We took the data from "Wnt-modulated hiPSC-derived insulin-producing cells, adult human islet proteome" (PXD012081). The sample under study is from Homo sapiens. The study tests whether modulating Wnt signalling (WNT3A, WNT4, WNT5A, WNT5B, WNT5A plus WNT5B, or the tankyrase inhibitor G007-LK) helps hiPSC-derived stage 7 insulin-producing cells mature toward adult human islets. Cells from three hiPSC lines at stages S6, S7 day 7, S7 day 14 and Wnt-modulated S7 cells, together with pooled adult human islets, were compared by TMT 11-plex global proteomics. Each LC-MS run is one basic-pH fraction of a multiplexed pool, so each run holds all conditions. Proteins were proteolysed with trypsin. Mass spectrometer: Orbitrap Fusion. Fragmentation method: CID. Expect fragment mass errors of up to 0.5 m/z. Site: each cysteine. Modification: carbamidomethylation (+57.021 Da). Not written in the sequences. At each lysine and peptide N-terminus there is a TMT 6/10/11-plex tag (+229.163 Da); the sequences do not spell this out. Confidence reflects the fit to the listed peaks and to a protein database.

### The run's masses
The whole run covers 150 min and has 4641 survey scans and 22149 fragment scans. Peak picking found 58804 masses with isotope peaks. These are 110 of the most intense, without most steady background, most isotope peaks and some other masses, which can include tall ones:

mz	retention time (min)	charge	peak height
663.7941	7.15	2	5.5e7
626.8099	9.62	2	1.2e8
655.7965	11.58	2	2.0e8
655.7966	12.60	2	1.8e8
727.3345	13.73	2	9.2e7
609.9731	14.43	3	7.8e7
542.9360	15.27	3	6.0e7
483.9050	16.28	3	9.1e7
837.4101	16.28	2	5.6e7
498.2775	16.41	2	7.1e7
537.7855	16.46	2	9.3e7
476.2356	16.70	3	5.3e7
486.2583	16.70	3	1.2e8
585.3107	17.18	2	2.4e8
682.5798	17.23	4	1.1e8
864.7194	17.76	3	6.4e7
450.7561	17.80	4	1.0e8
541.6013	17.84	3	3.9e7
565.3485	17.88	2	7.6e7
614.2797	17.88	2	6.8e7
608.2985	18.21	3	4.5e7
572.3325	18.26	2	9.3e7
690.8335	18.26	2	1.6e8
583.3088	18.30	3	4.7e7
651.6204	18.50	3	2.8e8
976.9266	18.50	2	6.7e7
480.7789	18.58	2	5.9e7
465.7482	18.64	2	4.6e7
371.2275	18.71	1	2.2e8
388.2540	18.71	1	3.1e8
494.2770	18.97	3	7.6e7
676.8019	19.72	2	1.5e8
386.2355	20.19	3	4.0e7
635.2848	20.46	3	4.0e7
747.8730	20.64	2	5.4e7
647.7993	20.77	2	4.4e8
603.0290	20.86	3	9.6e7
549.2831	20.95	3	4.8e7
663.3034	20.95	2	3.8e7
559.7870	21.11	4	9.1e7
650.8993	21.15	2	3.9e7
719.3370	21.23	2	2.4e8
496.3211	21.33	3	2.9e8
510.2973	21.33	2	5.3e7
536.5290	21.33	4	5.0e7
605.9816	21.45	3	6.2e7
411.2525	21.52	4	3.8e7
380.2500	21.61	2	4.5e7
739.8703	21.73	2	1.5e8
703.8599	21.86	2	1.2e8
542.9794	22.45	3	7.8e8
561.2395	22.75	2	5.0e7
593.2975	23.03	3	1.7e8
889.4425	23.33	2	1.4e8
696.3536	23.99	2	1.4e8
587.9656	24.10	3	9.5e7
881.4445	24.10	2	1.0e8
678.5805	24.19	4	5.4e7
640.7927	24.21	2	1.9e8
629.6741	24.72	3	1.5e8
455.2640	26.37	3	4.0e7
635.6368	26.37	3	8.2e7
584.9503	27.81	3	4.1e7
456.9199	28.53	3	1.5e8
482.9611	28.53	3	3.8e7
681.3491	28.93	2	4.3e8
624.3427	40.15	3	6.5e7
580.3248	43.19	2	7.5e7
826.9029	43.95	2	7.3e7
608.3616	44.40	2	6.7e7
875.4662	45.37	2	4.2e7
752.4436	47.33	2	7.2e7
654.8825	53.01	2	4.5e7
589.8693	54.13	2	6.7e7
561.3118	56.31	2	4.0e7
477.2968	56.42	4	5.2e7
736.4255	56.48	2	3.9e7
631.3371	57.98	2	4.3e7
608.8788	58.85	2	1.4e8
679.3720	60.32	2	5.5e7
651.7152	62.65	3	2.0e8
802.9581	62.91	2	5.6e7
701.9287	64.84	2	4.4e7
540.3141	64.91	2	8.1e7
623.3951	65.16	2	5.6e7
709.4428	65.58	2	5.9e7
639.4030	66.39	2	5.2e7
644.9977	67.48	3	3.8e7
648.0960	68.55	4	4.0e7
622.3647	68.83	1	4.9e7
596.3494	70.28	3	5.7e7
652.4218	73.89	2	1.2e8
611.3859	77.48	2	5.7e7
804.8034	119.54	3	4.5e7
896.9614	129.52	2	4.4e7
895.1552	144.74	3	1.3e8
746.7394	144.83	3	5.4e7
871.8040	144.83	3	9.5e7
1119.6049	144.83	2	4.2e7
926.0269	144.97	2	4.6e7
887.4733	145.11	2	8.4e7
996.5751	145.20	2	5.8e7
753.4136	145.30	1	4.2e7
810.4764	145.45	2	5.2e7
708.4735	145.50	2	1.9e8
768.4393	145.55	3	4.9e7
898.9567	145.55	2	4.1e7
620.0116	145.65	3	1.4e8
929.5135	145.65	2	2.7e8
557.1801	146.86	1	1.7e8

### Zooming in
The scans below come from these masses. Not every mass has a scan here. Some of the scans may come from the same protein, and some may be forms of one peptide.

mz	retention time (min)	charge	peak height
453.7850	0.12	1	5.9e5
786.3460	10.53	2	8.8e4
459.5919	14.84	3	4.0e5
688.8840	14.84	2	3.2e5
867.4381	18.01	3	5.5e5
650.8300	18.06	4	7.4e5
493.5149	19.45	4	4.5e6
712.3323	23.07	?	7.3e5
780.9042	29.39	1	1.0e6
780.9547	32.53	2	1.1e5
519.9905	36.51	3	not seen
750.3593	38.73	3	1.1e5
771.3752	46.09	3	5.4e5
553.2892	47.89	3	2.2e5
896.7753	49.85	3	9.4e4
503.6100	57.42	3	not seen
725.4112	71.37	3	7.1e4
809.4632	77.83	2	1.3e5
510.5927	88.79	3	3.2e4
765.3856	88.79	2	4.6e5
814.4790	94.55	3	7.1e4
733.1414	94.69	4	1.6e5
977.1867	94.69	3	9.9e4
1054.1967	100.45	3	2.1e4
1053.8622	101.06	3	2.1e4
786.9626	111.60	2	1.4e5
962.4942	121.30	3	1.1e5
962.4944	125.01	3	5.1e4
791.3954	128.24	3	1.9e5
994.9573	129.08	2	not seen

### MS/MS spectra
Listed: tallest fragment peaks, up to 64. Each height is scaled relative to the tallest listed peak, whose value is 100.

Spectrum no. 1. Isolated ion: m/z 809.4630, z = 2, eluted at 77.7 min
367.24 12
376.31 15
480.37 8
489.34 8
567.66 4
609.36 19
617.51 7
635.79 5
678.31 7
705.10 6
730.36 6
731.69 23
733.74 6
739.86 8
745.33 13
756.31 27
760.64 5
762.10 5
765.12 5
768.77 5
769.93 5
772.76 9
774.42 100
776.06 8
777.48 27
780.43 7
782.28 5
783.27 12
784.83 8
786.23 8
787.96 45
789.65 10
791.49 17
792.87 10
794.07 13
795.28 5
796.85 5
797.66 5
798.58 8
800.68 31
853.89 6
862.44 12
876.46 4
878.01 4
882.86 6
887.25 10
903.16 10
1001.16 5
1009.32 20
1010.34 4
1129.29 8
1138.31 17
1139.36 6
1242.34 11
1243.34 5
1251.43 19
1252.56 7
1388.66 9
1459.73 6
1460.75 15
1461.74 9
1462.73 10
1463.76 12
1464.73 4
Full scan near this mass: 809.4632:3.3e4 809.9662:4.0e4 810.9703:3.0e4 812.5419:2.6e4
Likeliest peptide: HLEFMNQLK
Posterior probability: 99%
Annotated peaks: 367.24 is b1+, 376.31 is y1+, 480.37 is b2+, 489.34 is y2+, 609.36 is b3+, 756.31 is b4+, 800.68 is prec-H2O++, 862.44 is y5+, 887.25 is b5+, 1009.32 is y6+, 1010.34 is y6+ isotope, 1129.29 is b7+, 1138.31 is y7+, 1139.36 is y7+ isotope, 1242.34 is b8+, 1243.34 is b8+ isotope, 1251.43 is y8+, 1252.56 is y8+ isotope

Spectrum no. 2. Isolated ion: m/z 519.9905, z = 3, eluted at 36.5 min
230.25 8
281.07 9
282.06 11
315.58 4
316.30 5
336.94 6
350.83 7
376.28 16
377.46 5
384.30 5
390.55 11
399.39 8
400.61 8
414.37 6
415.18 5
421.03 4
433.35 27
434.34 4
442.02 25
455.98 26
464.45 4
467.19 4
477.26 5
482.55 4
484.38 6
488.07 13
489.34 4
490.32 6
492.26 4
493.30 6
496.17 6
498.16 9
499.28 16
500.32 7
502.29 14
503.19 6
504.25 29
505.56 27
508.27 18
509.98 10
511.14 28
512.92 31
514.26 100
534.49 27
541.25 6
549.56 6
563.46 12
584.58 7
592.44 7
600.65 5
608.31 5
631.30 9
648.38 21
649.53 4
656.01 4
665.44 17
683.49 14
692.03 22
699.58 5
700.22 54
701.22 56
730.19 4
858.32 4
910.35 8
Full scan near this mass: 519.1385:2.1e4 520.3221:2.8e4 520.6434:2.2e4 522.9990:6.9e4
Likeliest peptide: LRGGSPLNTGK
Posterior probability: 90%
Annotated peaks: 350.83 is b5++, 376.28 is y1+, 377.46 is y1+ isotope, 399.39 is b6++, 433.35 is y2+, 434.34 is y2+ isotope, 455.98 is b7++, 499.28 is b2+, 500.32 is b2+ isotope, 502.29 is y8++, 512.92 is b8++, 514.26 is prec-H2O+++, 534.49 is y3+, 563.46 is b9++, 608.31 is y10++, 631.30 is y4-NH3+, 648.38 is y4+, 649.53 is y4+ isotope, 700.22 is b5+

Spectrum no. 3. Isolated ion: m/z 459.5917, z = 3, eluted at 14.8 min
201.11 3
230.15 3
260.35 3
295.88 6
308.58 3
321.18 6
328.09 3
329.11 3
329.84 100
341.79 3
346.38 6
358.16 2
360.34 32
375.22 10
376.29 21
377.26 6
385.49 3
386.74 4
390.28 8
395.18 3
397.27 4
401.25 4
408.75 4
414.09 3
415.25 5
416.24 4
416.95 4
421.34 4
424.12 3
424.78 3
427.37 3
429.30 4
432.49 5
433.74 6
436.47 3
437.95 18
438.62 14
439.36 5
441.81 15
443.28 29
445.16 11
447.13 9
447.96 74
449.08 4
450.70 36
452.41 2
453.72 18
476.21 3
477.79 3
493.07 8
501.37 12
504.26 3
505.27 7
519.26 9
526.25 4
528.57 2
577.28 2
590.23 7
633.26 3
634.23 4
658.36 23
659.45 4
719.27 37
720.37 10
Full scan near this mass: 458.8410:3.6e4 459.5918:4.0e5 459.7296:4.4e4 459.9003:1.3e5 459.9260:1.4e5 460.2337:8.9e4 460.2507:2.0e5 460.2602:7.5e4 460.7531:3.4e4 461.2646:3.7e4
Likeliest peptide: AAM[Oxidation]AEPNAK
Posterior probability: 95%
Annotated peaks: 329.84 is y4++, 360.34 is b5++, 376.29 is y1+, 377.26 is y1+ isotope, 447.13 is y2+, 453.72 is prec-H2O+++, 501.37 is b8++, 519.26 is b3+, 590.23 is b4+, 658.36 is y4+, 659.45 is y4+ isotope, 719.27 is b5+, 720.37 is b5+ isotope

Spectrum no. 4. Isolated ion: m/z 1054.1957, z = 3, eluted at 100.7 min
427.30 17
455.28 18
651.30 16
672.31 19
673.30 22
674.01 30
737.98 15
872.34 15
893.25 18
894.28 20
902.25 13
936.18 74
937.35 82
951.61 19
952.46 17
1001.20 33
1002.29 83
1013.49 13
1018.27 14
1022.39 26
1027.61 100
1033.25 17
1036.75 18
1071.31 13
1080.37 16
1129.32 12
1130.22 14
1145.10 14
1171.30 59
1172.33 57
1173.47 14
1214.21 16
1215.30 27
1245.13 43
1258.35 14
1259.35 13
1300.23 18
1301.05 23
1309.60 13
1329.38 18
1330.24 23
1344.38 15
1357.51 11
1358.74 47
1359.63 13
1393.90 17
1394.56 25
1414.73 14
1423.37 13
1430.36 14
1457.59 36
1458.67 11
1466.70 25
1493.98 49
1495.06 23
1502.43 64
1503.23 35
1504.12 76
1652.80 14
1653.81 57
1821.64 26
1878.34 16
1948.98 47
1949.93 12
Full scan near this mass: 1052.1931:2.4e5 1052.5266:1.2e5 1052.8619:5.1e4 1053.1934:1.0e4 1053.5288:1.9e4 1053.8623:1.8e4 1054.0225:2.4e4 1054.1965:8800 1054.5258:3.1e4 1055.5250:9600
Likeliest peptide: SQVQSLEQEVAQEEGTSQ[Deamidated]ALREEAQR
Posterior probability: 30%
Next best: SQVQSLEQEVAQ[Deamidated]EEGTSQALREEAQR (prob. 20%); SQVQSLEQEVAQEEGTSQALREEAQ[Deamidated]R (prob. 10%); SQVQSLEQEVAQEEGTSQALREEAQR isolated at M+1 (prob. 10%)
Annotated peaks, assuming the first: 427.30 is b2-H2O+, 672.31 is b4+, 674.01 is y12++, 872.34 is b6+, 902.25 is y16++, 936.18 is b15++, 1080.37 is y19++, 1145.10 is y20++, 1245.13 is y22++, 1300.23 is y23-H2O++, 1309.60 is y23++, 1358.74 is y24++, 1394.56 is b23++, 1493.98 is b25++

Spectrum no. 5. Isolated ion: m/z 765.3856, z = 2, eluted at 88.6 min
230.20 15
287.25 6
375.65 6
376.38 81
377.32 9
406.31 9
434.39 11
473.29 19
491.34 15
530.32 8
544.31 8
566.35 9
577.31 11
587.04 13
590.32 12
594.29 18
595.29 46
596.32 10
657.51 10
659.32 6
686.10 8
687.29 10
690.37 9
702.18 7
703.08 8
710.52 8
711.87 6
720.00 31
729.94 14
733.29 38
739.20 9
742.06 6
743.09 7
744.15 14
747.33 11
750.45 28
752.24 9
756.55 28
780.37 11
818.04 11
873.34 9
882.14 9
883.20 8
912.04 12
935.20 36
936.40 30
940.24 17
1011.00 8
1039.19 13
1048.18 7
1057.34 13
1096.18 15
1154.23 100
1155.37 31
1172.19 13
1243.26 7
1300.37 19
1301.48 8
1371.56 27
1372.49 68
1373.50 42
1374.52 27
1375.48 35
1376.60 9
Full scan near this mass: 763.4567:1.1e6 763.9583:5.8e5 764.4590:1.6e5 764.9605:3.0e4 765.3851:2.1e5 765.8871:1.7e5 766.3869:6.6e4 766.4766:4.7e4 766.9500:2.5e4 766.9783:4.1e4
Likeliest peptide: GFCWCVDK
Posterior probability: 99%
Annotated peaks: 287.25 is b1+, 375.65 is y4++, 376.38 is y1+, 377.32 is y1+ isotope, 406.31 is a2+, 434.39 is b2+, 473.29 is y2-H2O+, 491.34 is y2+, 566.35 is a3+, 590.32 is y3+, 594.29 is b3+, 733.29 is y4-NH3+, 750.45 is y4+, 756.55 is prec-H2O++, 780.37 is b4+, 936.40 is y5+, 940.24 is b5+, 1154.23 is b7+, 1155.37 is b7+ isotope

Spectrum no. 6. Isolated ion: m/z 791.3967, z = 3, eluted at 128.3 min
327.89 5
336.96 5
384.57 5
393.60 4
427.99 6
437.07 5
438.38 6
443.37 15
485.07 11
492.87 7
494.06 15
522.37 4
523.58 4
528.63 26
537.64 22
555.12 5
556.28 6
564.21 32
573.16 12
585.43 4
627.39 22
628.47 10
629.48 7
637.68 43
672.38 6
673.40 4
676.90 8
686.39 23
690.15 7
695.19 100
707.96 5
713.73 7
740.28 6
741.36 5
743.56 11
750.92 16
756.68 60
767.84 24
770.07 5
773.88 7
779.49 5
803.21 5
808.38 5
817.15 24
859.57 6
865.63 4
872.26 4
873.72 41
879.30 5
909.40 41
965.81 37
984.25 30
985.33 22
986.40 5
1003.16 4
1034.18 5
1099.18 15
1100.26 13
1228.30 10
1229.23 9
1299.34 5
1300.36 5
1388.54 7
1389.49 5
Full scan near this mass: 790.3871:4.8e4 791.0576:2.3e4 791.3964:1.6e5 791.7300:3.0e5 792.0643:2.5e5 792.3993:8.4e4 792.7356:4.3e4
Likeliest peptide: AHFSISNSAEDPFIAIHAES
Posterior probability: 99%
Annotated peaks: 494.06 is b7++, 537.64 is b8++, 573.16 is b9++, 637.68 is b10++, 695.19 is b11++, 740.28 is y7+, 743.56 is b12++, 750.92 is y14++, 756.68 is b19+++, 817.15 is b13++, 872.26 is b6+, 873.72 is b14++, 909.40 is b15++, 965.81 is b16++, 984.25 is y9+, 985.33 is y9+ isotope, 1099.18 is y10+, 1100.26 is y10+ isotope, 1228.30 is y11+, 1229.23 is y11+ isotope, 1299.34 is y12+, 1300.36 is y12+ isotope, 1388.54 is b11+, 1389.49 is b11+ isotope

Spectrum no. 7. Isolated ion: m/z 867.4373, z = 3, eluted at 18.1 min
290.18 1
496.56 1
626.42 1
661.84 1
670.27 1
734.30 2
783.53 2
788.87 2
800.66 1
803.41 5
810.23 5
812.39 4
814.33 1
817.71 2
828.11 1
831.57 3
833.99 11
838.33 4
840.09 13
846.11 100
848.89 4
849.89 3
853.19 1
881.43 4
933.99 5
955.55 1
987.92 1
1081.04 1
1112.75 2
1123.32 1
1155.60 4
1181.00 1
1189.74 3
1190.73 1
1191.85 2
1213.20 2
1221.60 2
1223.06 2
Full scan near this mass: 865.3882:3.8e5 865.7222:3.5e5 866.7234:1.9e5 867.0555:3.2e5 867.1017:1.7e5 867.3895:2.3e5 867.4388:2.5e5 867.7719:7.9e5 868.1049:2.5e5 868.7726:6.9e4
Likeliest peptide: M[Oxidation]QNDTAENETTEKEEK
Posterior probability: 90%
Annotated peaks: 933.99 is y12++

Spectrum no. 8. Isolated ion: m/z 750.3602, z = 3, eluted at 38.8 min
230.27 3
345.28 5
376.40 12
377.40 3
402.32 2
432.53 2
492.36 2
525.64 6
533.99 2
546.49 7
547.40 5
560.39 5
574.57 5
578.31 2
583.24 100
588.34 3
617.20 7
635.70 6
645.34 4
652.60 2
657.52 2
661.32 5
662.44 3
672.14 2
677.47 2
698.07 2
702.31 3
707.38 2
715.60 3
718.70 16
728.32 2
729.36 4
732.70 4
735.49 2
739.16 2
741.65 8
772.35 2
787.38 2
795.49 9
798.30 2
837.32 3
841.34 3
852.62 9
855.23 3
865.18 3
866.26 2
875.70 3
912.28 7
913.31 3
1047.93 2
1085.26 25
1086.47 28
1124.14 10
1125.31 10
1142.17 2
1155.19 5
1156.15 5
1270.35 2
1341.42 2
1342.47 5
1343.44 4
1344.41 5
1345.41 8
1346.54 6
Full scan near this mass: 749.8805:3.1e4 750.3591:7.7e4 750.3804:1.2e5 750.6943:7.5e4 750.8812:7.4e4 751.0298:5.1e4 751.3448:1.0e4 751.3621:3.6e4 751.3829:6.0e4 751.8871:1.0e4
Likeliest peptide: NSFERGEDPLVDDQNER
Posterior probability: 98%
Annotated peaks: 560.39 is b3-H2O+, 578.31 is b3+, 583.24 is b8++, 661.32 is y5+, 662.44 is y5+ isotope, 707.38 is b4+, 852.62 is b13++, 1085.26 is y9+

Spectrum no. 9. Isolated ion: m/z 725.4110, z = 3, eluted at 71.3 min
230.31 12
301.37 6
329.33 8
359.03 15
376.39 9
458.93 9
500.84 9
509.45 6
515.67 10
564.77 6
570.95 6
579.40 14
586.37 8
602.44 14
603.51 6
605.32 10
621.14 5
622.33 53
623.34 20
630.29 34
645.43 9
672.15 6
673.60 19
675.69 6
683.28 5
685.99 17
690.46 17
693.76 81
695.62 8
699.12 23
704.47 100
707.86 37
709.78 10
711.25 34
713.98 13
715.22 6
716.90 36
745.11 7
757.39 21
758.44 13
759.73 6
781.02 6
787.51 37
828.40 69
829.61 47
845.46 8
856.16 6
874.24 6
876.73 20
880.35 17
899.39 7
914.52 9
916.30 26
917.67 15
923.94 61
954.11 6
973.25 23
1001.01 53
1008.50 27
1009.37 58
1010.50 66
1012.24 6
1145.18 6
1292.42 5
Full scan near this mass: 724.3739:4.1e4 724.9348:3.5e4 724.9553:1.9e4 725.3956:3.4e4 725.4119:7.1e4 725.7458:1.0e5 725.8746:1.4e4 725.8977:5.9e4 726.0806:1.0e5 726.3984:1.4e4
Likeliest peptide: VSGEANETQIAEALKR
Posterior probability: 99%
Annotated peaks: 301.37 is a1+, 329.33 is b1+, 359.03 is y4++, 458.93 is y6++ or b7++, 509.45 is b8++, 515.67 is y7++, 579.40 is y8++, 602.44 is b4+, 603.51 is b4+ isotope, 630.29 is y9++ or b10++, 645.43 is y3+ or a5+, 673.60 is b5+, 716.90 is y4+, 787.51 is b6+, 845.46 is y5+, 880.35 is y14++, 923.94 is y15++, 1001.01 is b15++

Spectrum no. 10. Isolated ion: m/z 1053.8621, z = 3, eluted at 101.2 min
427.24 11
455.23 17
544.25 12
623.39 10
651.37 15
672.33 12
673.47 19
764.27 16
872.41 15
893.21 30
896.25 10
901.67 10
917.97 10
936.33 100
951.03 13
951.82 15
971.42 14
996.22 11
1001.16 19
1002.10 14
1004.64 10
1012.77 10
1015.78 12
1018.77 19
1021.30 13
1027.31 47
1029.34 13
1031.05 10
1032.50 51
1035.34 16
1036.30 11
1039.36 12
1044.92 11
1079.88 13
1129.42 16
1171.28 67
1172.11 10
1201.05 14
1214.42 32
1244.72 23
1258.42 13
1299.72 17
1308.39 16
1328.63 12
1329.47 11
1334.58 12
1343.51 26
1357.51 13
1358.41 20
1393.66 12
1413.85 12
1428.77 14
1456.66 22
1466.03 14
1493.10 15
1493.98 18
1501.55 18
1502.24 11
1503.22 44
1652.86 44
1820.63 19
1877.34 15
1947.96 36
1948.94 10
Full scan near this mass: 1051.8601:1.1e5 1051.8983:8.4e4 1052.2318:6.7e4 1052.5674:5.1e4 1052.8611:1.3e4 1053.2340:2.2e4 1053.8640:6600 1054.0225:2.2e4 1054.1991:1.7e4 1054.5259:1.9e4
Likeliest peptide: SQVQSLEQEVAQEEGTSQALREEAQR
Posterior probability: 99%
Annotated peaks: 427.24 is b2-H2O+, 544.25 is b3+, 672.33 is b4+, 673.47 is y12++, 872.41 is b6+, 901.67 is y7+, 936.33 is b15++, 951.82 is y17++, 1079.88 is y19++, 1129.42 is b8+, 1201.05 is y21++, 1244.72 is y22++, 1299.72 is y23-H2O++, 1328.63 is y12-NH3+, 1358.41 is y24++, 1393.66 is b23++, 1428.77 is b11+, 1493.10 is b25++

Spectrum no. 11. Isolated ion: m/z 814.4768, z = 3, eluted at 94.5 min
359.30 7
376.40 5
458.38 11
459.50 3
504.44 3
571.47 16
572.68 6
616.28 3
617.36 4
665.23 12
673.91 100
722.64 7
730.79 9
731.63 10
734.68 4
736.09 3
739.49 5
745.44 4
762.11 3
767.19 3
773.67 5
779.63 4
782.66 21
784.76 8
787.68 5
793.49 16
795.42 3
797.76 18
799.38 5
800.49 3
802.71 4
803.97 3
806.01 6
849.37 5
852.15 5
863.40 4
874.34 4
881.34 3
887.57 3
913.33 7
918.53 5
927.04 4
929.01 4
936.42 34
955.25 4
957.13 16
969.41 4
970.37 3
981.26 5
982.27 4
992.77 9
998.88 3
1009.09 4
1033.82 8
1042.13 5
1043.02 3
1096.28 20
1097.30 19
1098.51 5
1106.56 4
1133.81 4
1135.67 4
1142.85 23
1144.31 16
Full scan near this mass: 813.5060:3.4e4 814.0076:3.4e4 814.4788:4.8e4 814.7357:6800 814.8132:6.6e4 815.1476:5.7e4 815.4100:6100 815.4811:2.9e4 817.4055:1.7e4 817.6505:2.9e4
Likeliest peptide: EVLPALEN[Deamidated]NKEQIQK
Posterior probability: 60%
Next best: EVLPALENN[Deamidated]KEQIQK (prob. 40%)
Same sequence; the site is what is uncertain.
Annotated peaks, assuming the first: 376.40 is y1+, 458.38 is b2+, 459.50 is b2+ isotope, 504.44 is y2+, 571.47 is b3+, 673.91 is y7++, 730.79 is y8++, 739.49 is b5+, 852.15 is y10++, 887.57 is y11++, 936.42 is y12++, 992.77 is y13++, 1033.82 is b14++

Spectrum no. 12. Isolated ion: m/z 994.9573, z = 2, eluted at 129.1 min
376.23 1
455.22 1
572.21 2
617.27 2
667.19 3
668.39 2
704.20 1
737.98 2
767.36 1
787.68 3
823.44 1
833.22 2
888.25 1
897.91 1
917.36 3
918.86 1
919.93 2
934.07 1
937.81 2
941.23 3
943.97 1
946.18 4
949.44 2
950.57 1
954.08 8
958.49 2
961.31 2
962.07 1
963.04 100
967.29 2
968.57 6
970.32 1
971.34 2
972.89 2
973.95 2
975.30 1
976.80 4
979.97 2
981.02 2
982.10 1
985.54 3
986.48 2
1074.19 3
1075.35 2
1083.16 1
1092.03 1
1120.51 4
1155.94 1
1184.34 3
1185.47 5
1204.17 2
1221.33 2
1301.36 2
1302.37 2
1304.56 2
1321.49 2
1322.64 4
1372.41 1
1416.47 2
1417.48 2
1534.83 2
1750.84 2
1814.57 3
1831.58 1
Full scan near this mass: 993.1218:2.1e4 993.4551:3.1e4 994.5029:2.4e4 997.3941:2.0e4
Likeliest peptide: NCISEQLFM[Oxidation]EMADR
Posterior probability: 50%
Next best: NCISEQLFMEM[Oxidation]ADR (prob. 40%)
Same sequence; the site is what is uncertain.
Annotated peaks, assuming the first: 1074.19 is b7+, 1075.35 is b7+ isotope, 1221.33 is b8+, 1814.57 is b13+

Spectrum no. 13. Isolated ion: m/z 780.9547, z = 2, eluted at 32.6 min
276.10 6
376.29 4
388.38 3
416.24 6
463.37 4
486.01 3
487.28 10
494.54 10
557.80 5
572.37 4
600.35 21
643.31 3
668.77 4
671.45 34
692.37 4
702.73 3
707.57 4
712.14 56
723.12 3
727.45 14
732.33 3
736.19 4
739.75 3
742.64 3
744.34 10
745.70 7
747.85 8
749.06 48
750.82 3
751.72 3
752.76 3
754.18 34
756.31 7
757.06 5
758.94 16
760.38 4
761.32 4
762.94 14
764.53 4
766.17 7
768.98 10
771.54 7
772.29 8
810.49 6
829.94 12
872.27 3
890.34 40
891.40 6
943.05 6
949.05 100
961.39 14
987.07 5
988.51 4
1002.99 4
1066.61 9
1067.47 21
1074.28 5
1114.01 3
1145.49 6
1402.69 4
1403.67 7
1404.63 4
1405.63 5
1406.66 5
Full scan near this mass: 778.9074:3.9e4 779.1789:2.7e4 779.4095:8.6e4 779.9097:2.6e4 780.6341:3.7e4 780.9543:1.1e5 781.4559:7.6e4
Likeliest peptide: GEALAPTTQSK
Posterior probability: 98%
Annotated peaks: 376.29 is y1+, 416.24 is b2+, 463.37 is y2+, 487.28 is b3+, 572.37 is a4+, 600.35 is b4+, 671.45 is b5+, 692.37 is y4+, 772.29 is prec-H2O++, 890.34 is y6+, 891.40 is y6+ isotope, 961.39 is y7+

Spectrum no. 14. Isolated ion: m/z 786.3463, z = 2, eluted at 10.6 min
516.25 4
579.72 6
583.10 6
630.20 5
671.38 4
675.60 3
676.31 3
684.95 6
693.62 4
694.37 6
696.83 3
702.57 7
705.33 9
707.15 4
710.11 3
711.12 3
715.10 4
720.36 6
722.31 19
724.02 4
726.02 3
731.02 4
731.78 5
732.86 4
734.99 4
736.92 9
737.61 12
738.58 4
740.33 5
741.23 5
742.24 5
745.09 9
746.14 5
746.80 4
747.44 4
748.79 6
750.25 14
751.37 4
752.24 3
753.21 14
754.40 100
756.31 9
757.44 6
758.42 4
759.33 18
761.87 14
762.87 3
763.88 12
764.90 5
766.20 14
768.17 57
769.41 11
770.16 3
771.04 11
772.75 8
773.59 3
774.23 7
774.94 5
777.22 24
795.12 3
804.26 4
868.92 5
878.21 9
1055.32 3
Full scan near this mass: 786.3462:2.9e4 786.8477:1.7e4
Likeliest peptide: YESGPDGGEEM[Oxidation]R
Posterior probability: 60%
Annotated peaks: 676.31 is y6-H2O+, 694.37 is y6+, 777.22 is prec-H2O++, 878.21 is b6+

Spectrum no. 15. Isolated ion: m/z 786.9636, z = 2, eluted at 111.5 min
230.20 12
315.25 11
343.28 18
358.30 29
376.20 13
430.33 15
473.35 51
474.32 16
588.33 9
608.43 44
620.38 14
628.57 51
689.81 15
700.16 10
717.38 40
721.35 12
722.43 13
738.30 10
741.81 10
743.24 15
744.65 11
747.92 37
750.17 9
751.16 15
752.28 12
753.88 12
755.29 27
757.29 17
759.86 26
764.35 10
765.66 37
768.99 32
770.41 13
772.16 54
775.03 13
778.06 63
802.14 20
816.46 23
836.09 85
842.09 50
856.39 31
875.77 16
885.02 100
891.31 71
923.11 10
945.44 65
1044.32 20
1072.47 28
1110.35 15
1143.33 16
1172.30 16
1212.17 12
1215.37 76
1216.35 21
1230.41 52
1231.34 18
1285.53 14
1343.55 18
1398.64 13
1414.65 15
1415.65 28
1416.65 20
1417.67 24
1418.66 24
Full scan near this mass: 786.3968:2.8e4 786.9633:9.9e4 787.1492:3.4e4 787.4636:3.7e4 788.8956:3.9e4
Likeliest peptide: LSASEVEVQLIR
Posterior probability: 99%
Annotated peaks: 315.25 is a1+, 343.28 is b1+, 430.33 is b2+, 473.35 is a3+, 588.33 is b4+, 628.57 is y5+, 717.38 is b5+, 757.29 is y6+, 778.06 is prec-H2O++, 816.46 is b6+, 856.39 is y7+, 945.44 is b7+, 1044.32 is b8+, 1072.47 is y9+, 1143.33 is y10+, 1230.41 is y11+, 1231.34 is y11+ isotope, 1285.53 is b10+, 1398.64 is b11+

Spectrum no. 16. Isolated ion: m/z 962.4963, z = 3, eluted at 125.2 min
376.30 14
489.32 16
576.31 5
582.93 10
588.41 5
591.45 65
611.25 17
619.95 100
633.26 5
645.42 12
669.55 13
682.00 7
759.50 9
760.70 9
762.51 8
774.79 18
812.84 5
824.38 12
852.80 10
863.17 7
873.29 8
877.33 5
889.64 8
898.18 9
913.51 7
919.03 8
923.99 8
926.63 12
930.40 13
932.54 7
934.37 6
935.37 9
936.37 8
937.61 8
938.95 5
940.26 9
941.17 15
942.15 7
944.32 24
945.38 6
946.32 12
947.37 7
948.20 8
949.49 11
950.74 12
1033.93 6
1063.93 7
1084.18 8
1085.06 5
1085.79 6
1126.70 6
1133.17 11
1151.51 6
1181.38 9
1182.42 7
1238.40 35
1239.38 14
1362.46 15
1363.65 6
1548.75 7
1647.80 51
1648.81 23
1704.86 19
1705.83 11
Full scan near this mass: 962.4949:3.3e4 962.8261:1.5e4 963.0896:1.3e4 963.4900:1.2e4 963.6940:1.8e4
Likeliest peptide: QFQN[Deamidated]GNDVNDWVGPPNNNGVIK
Posterior probability: 65%
Next best: QFQNGN[Deamidated]DVNDWVGPPNNNGVIK (prob. 15%); QFQNGNDVN[Deamidated]DWVGPPNNNGVIK (prob. 10%)
Same sequence; the site is what is uncertain.
Annotated peaks, assuming the first: 376.30 is y1+, 489.32 is y2+, 588.41 is y3+, 591.45 is y9++, 619.95 is y10++, 633.26 is b3+, 645.42 is y4+, 669.55 is y11++, 759.50 is y5+, 762.51 is y12++, 774.79 is b11++, 824.38 is b12++, 852.80 is b13++, 873.29 is y6+, 877.33 is y14++, 926.63 is y15++, 941.17 is b15-H2O++, 1063.93 is b17++, 1238.40 is y10+, 1239.38 is y10+ isotope, 1362.46 is b10+, 1363.65 is b10+ isotope, 1548.75 is b11+, 1647.80 is b12+, 1648.81 is b12+ isotope, 1704.86 is b13+, 1705.83 is b13+ isotope

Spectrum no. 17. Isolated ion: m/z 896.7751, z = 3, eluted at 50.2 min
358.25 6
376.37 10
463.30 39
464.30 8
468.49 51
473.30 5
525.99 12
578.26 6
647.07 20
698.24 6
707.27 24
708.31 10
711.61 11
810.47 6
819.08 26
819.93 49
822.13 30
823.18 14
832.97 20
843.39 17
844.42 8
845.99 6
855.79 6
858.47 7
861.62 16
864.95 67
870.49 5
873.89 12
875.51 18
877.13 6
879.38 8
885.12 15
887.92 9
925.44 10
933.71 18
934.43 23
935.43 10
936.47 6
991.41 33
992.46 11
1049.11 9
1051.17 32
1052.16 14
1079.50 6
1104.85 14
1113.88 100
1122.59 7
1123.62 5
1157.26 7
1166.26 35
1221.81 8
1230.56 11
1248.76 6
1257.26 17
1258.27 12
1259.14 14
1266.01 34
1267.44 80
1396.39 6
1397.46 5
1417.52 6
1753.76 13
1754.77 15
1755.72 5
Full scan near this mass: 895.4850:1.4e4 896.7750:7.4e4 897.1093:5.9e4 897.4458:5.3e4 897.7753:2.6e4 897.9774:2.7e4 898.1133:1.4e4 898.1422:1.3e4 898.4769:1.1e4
Likeliest peptide: QSFDDNDSEELEDKDSK
Posterior probability: 99%
Annotated peaks: 376.37 is y1+, 463.30 is y2+, 464.30 is y2+ isotope, 525.99 is y5++, 578.26 is y3+, 647.07 is y7++, 707.27 is b4+, 708.31 is b4+ isotope, 711.61 is y8++, 810.47 is y10-H2O++, 819.93 is b12++ or y10++, 822.13 is b5+, 823.18 is b5+ isotope, 925.44 is y12-NH3++ or y12-H2O++, 934.43 is y12++, 991.41 is y13++, 1049.11 is y14++, 1051.17 is b7+, 1052.16 is b7+ isotope, 1104.85 is b15-H2O++ or b15-NH3++, 1113.88 is b15++, 1122.59 is y15++, 1166.26 is y16++, 1267.44 is b9+, 1396.39 is b10+, 1397.46 is b10+ isotope, 1753.76 is b13+, 1754.77 is b13+ isotope

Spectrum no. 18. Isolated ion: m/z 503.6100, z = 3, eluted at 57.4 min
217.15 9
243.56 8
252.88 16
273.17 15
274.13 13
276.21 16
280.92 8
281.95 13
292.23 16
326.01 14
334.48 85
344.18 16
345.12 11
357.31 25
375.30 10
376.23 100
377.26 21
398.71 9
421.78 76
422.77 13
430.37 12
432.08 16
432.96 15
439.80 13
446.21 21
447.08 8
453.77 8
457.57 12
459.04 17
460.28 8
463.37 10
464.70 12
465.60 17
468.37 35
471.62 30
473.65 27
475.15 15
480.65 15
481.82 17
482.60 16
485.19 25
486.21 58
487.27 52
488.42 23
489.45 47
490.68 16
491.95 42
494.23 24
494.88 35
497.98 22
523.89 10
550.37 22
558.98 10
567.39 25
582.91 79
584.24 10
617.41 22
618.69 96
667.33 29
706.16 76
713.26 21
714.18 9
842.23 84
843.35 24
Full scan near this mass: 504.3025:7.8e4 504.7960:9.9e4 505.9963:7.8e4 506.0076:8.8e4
Likeliest peptide: EAPWEYQK
Posterior probability: 99%
Annotated peaks: 243.56 is y2-H2O++, 334.48 is y3++, 357.31 is b4++, 376.23 is y1+, 377.26 is y1+ isotope, 398.71 is y4++, 421.78 is b5++, 486.21 is y2-H2O+, 491.95 is y5++, 667.33 is y3+, 713.26 is b4+, 714.18 is b4+ isotope, 842.23 is b5+, 843.35 is b5+ isotope

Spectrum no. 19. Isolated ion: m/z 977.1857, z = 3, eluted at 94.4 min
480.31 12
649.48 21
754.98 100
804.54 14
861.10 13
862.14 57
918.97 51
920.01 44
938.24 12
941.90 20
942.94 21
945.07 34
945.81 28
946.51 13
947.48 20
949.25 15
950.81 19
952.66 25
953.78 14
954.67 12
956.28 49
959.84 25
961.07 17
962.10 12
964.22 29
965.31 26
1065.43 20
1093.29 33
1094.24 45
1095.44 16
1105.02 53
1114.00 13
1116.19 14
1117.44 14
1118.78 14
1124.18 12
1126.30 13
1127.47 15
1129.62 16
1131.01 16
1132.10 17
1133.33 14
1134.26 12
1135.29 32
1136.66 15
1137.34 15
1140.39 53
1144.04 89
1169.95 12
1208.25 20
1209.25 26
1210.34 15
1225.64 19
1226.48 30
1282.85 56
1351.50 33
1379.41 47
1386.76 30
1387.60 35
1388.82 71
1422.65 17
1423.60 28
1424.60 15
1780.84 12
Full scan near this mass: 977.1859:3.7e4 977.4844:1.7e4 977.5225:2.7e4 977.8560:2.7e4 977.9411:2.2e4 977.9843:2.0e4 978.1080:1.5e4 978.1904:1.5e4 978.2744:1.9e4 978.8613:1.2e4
Likeliest peptide: HIIENAKQDVDDEYGVSQALAR
Posterior probability: 90%
Annotated peaks: 480.31 is b2+, 918.97 is b12++, 946.51 is y9-H2O+, 947.48 is y9-NH3+, 1065.43 is b14++, 1093.29 is y10+ or b15++, 1105.02 is y18++, 1225.64 is y20++, 1422.65 is y13+

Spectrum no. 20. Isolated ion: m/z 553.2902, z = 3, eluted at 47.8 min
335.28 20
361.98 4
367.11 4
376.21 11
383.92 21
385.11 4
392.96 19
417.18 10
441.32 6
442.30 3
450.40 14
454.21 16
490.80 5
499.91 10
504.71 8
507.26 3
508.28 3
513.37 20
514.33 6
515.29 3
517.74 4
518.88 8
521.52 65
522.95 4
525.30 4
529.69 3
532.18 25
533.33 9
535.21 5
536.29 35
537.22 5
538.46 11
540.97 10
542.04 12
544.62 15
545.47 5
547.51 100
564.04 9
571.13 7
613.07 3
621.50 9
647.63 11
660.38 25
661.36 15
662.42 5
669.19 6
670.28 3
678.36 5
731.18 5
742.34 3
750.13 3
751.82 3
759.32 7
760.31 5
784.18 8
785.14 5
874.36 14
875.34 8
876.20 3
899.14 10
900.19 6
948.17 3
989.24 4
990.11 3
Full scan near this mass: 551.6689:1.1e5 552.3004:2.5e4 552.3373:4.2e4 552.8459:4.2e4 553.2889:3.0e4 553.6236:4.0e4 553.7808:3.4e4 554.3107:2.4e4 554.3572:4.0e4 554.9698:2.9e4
Likeliest peptide: ALVFVDN[Deamidated]HDNQR
Posterior probability: 98%
Annotated peaks: 335.28 is y5++, 392.96 is y6++, 417.18 is y3+, 450.40 is y7++, 499.91 is y8++, 513.37 is b3+, 514.33 is b3+ isotope, 532.18 is y4+, 533.33 is y4+ isotope, 547.51 is prec-H2O+++, 564.04 is b8++, 621.50 is b9++, 660.38 is b4+, 678.36 is b10++, 784.18 is y6+, 785.14 is y6+ isotope, 874.36 is b6+, 875.34 is b6+ isotope

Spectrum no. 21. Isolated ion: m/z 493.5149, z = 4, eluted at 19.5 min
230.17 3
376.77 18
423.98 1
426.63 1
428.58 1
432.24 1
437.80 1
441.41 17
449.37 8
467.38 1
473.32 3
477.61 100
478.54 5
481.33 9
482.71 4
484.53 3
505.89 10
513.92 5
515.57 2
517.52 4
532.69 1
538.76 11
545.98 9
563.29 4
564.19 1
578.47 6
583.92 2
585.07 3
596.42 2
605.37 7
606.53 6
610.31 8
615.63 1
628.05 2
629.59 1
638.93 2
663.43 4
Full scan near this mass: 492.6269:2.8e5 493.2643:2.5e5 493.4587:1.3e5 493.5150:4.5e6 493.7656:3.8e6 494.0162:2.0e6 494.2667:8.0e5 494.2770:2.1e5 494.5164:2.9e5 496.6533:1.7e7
Likeliest peptide: RLM[Oxidation]AEDEEGYRK
Posterior probability: 99%
Annotated peaks: 376.77 is y4++, 441.41 is y5++, 481.33 is b6++ or b2-H2O+, 505.89 is y6++, 545.98 is b7++, 563.29 is y7++, 610.31 is b8++, 628.05 is y8++, 638.93 is b9++, 663.43 is y9++

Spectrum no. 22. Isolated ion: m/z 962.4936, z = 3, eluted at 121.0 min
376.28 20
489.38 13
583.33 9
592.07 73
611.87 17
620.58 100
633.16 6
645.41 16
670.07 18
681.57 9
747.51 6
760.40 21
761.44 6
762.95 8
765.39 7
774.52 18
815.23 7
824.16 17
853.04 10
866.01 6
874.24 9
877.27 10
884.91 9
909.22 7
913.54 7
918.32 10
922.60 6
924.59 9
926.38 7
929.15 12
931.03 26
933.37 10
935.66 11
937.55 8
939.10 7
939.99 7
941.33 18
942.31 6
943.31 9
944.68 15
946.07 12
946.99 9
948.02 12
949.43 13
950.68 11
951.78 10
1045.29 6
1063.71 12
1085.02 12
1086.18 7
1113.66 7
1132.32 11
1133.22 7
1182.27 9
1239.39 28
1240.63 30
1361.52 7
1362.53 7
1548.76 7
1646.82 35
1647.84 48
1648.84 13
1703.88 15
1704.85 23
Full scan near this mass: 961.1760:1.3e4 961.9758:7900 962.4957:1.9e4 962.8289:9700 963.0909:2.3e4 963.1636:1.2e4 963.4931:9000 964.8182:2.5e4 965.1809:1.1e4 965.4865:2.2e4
Likeliest peptide: QFQNGNDVNDWVGPPNNN[Deamidated]GVIK
Posterior probability: 98%
Annotated peaks: 376.28 is y1+, 489.38 is y2+, 592.07 is y9++, 620.58 is y10++, 633.16 is b3+, 645.41 is y4+, 670.07 is y11++, 681.57 is b10++, 747.51 is b4+, 760.40 is y5+, 761.44 is y5+ isotope, 762.95 is y12++, 765.39 is b11-H2O++, 774.52 is b11++, 824.16 is b12++, 877.27 is y14++, 918.32 is b6+ or y15-H2O++, 949.43 is b15++, 1063.71 is b17++, 1132.32 is b8+, 1133.22 is b8+ isotope, 1182.27 is y20-H2O++, 1361.52 is b10+, 1362.53 is b10+ isotope, 1646.82 is b12+, 1703.88 is b13+

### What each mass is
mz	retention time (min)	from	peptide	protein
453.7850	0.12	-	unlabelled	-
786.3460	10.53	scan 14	YESGPDGGEEM[Oxidation]R (uncertain)	a variant or close relative of KLC1, if the peptide is right
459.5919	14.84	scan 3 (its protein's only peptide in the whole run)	AAM[Oxidation]AEPNAK	SQLE (rests on one peptide)
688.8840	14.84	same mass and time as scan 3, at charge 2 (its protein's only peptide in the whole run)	AAM[Oxidation]AEPNAK	SQLE (rests on one peptide)
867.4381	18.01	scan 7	M[Oxidation]QNDTAENETTEKEEK	CALD1
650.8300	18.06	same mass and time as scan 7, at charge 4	M[Oxidation]QNDTAENETTEKEEK	CALD1
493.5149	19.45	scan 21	RLM[Oxidation]AEDEEGYRK	SMARCA4 (or a close relative)
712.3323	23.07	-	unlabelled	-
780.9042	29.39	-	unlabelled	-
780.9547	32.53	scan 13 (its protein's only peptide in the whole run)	GEALAPTTQSK	WDFY3 (rests on one peptide)
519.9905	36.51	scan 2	LRGGSPLNTGK	COL6A3
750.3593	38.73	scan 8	NSFERGEDPLVDDQNER	SRGAP3
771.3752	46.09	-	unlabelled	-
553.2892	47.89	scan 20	ALVFVDN[Deamidated]HDNQR	AMY2A (or a close relative)
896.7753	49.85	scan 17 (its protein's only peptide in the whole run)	QSFDDNDSEELEDKDSK	EIF5B (rests on one peptide)
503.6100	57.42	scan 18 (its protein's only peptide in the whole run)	EAPWEYQK	ABCC4 (rests on one peptide)
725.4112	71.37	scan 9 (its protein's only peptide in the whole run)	VSGEANETQIAEALKR	ZYG11B (rests on one peptide)
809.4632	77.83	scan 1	HLEFMNQLK	KLC1
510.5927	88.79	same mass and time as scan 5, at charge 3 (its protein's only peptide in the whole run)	GFCWCVDK	IGFBP3 (rests on one peptide)
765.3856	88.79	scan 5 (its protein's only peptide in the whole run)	GFCWCVDK	IGFBP3 (rests on one peptide)
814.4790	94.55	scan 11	EVLPALEN[Deamidated]NKEQIQK (site uncertain)	PFDN2
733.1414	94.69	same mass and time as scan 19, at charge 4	HIIENAKQDVDDEYGVSQALAR	SMARCA4
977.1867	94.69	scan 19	HIIENAKQDVDDEYGVSQALAR	SMARCA4
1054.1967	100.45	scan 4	SQVQSLEQEVAQEEGTSQ[Deamidated]ALREEAQR (only a guess)	CEP85, if the peptide is right
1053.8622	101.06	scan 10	SQVQSLEQEVAQEEGTSQALREEAQR	CEP85
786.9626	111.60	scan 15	LSASEVEVQLIR	CEP85
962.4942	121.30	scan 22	QFQNGNDVNDWVGPPNNN[Deamidated]GVIK	AMY2A (or a close relative)
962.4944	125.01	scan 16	QFQN[Deamidated]GNDVNDWVGPPNNNGVIK (site uncertain)	AMY2A (or a close relative)
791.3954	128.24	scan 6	AHFSISNSAEDPFIAIHAES	AMY2A (or a close relative)
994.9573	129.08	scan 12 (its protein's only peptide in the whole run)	NCISEQLFM[Oxidation]EMADR (site uncertain)	NAGA (rests on one peptide)

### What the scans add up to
- Scans 6, 16, 20 and 22: 3 peptides of Pancreatic alpha-amylase (AMY2A, P04746). These scans cover residues 307-318, 362-383 and 490-509 of its 511 residues. Each could also come from a close relative.
- Scans 10 and 15: 2 peptides of Centrosomal protein of 85 kDa (CEP85, Q6P2H3). These scans cover residues 416-427 and 595-620 of its 762 residues. Scan 4 may belong here too.
- Scans 19 and 21: 2 peptides of SWI/SNF-related matrix-associated actin-dependent regulator of chromatin subfamily A member 4 (SMARCA4, P51532). These scans cover residues 529-540 and 705-726 of its 1647 residues. 1 of the peptides could also come from a close relative.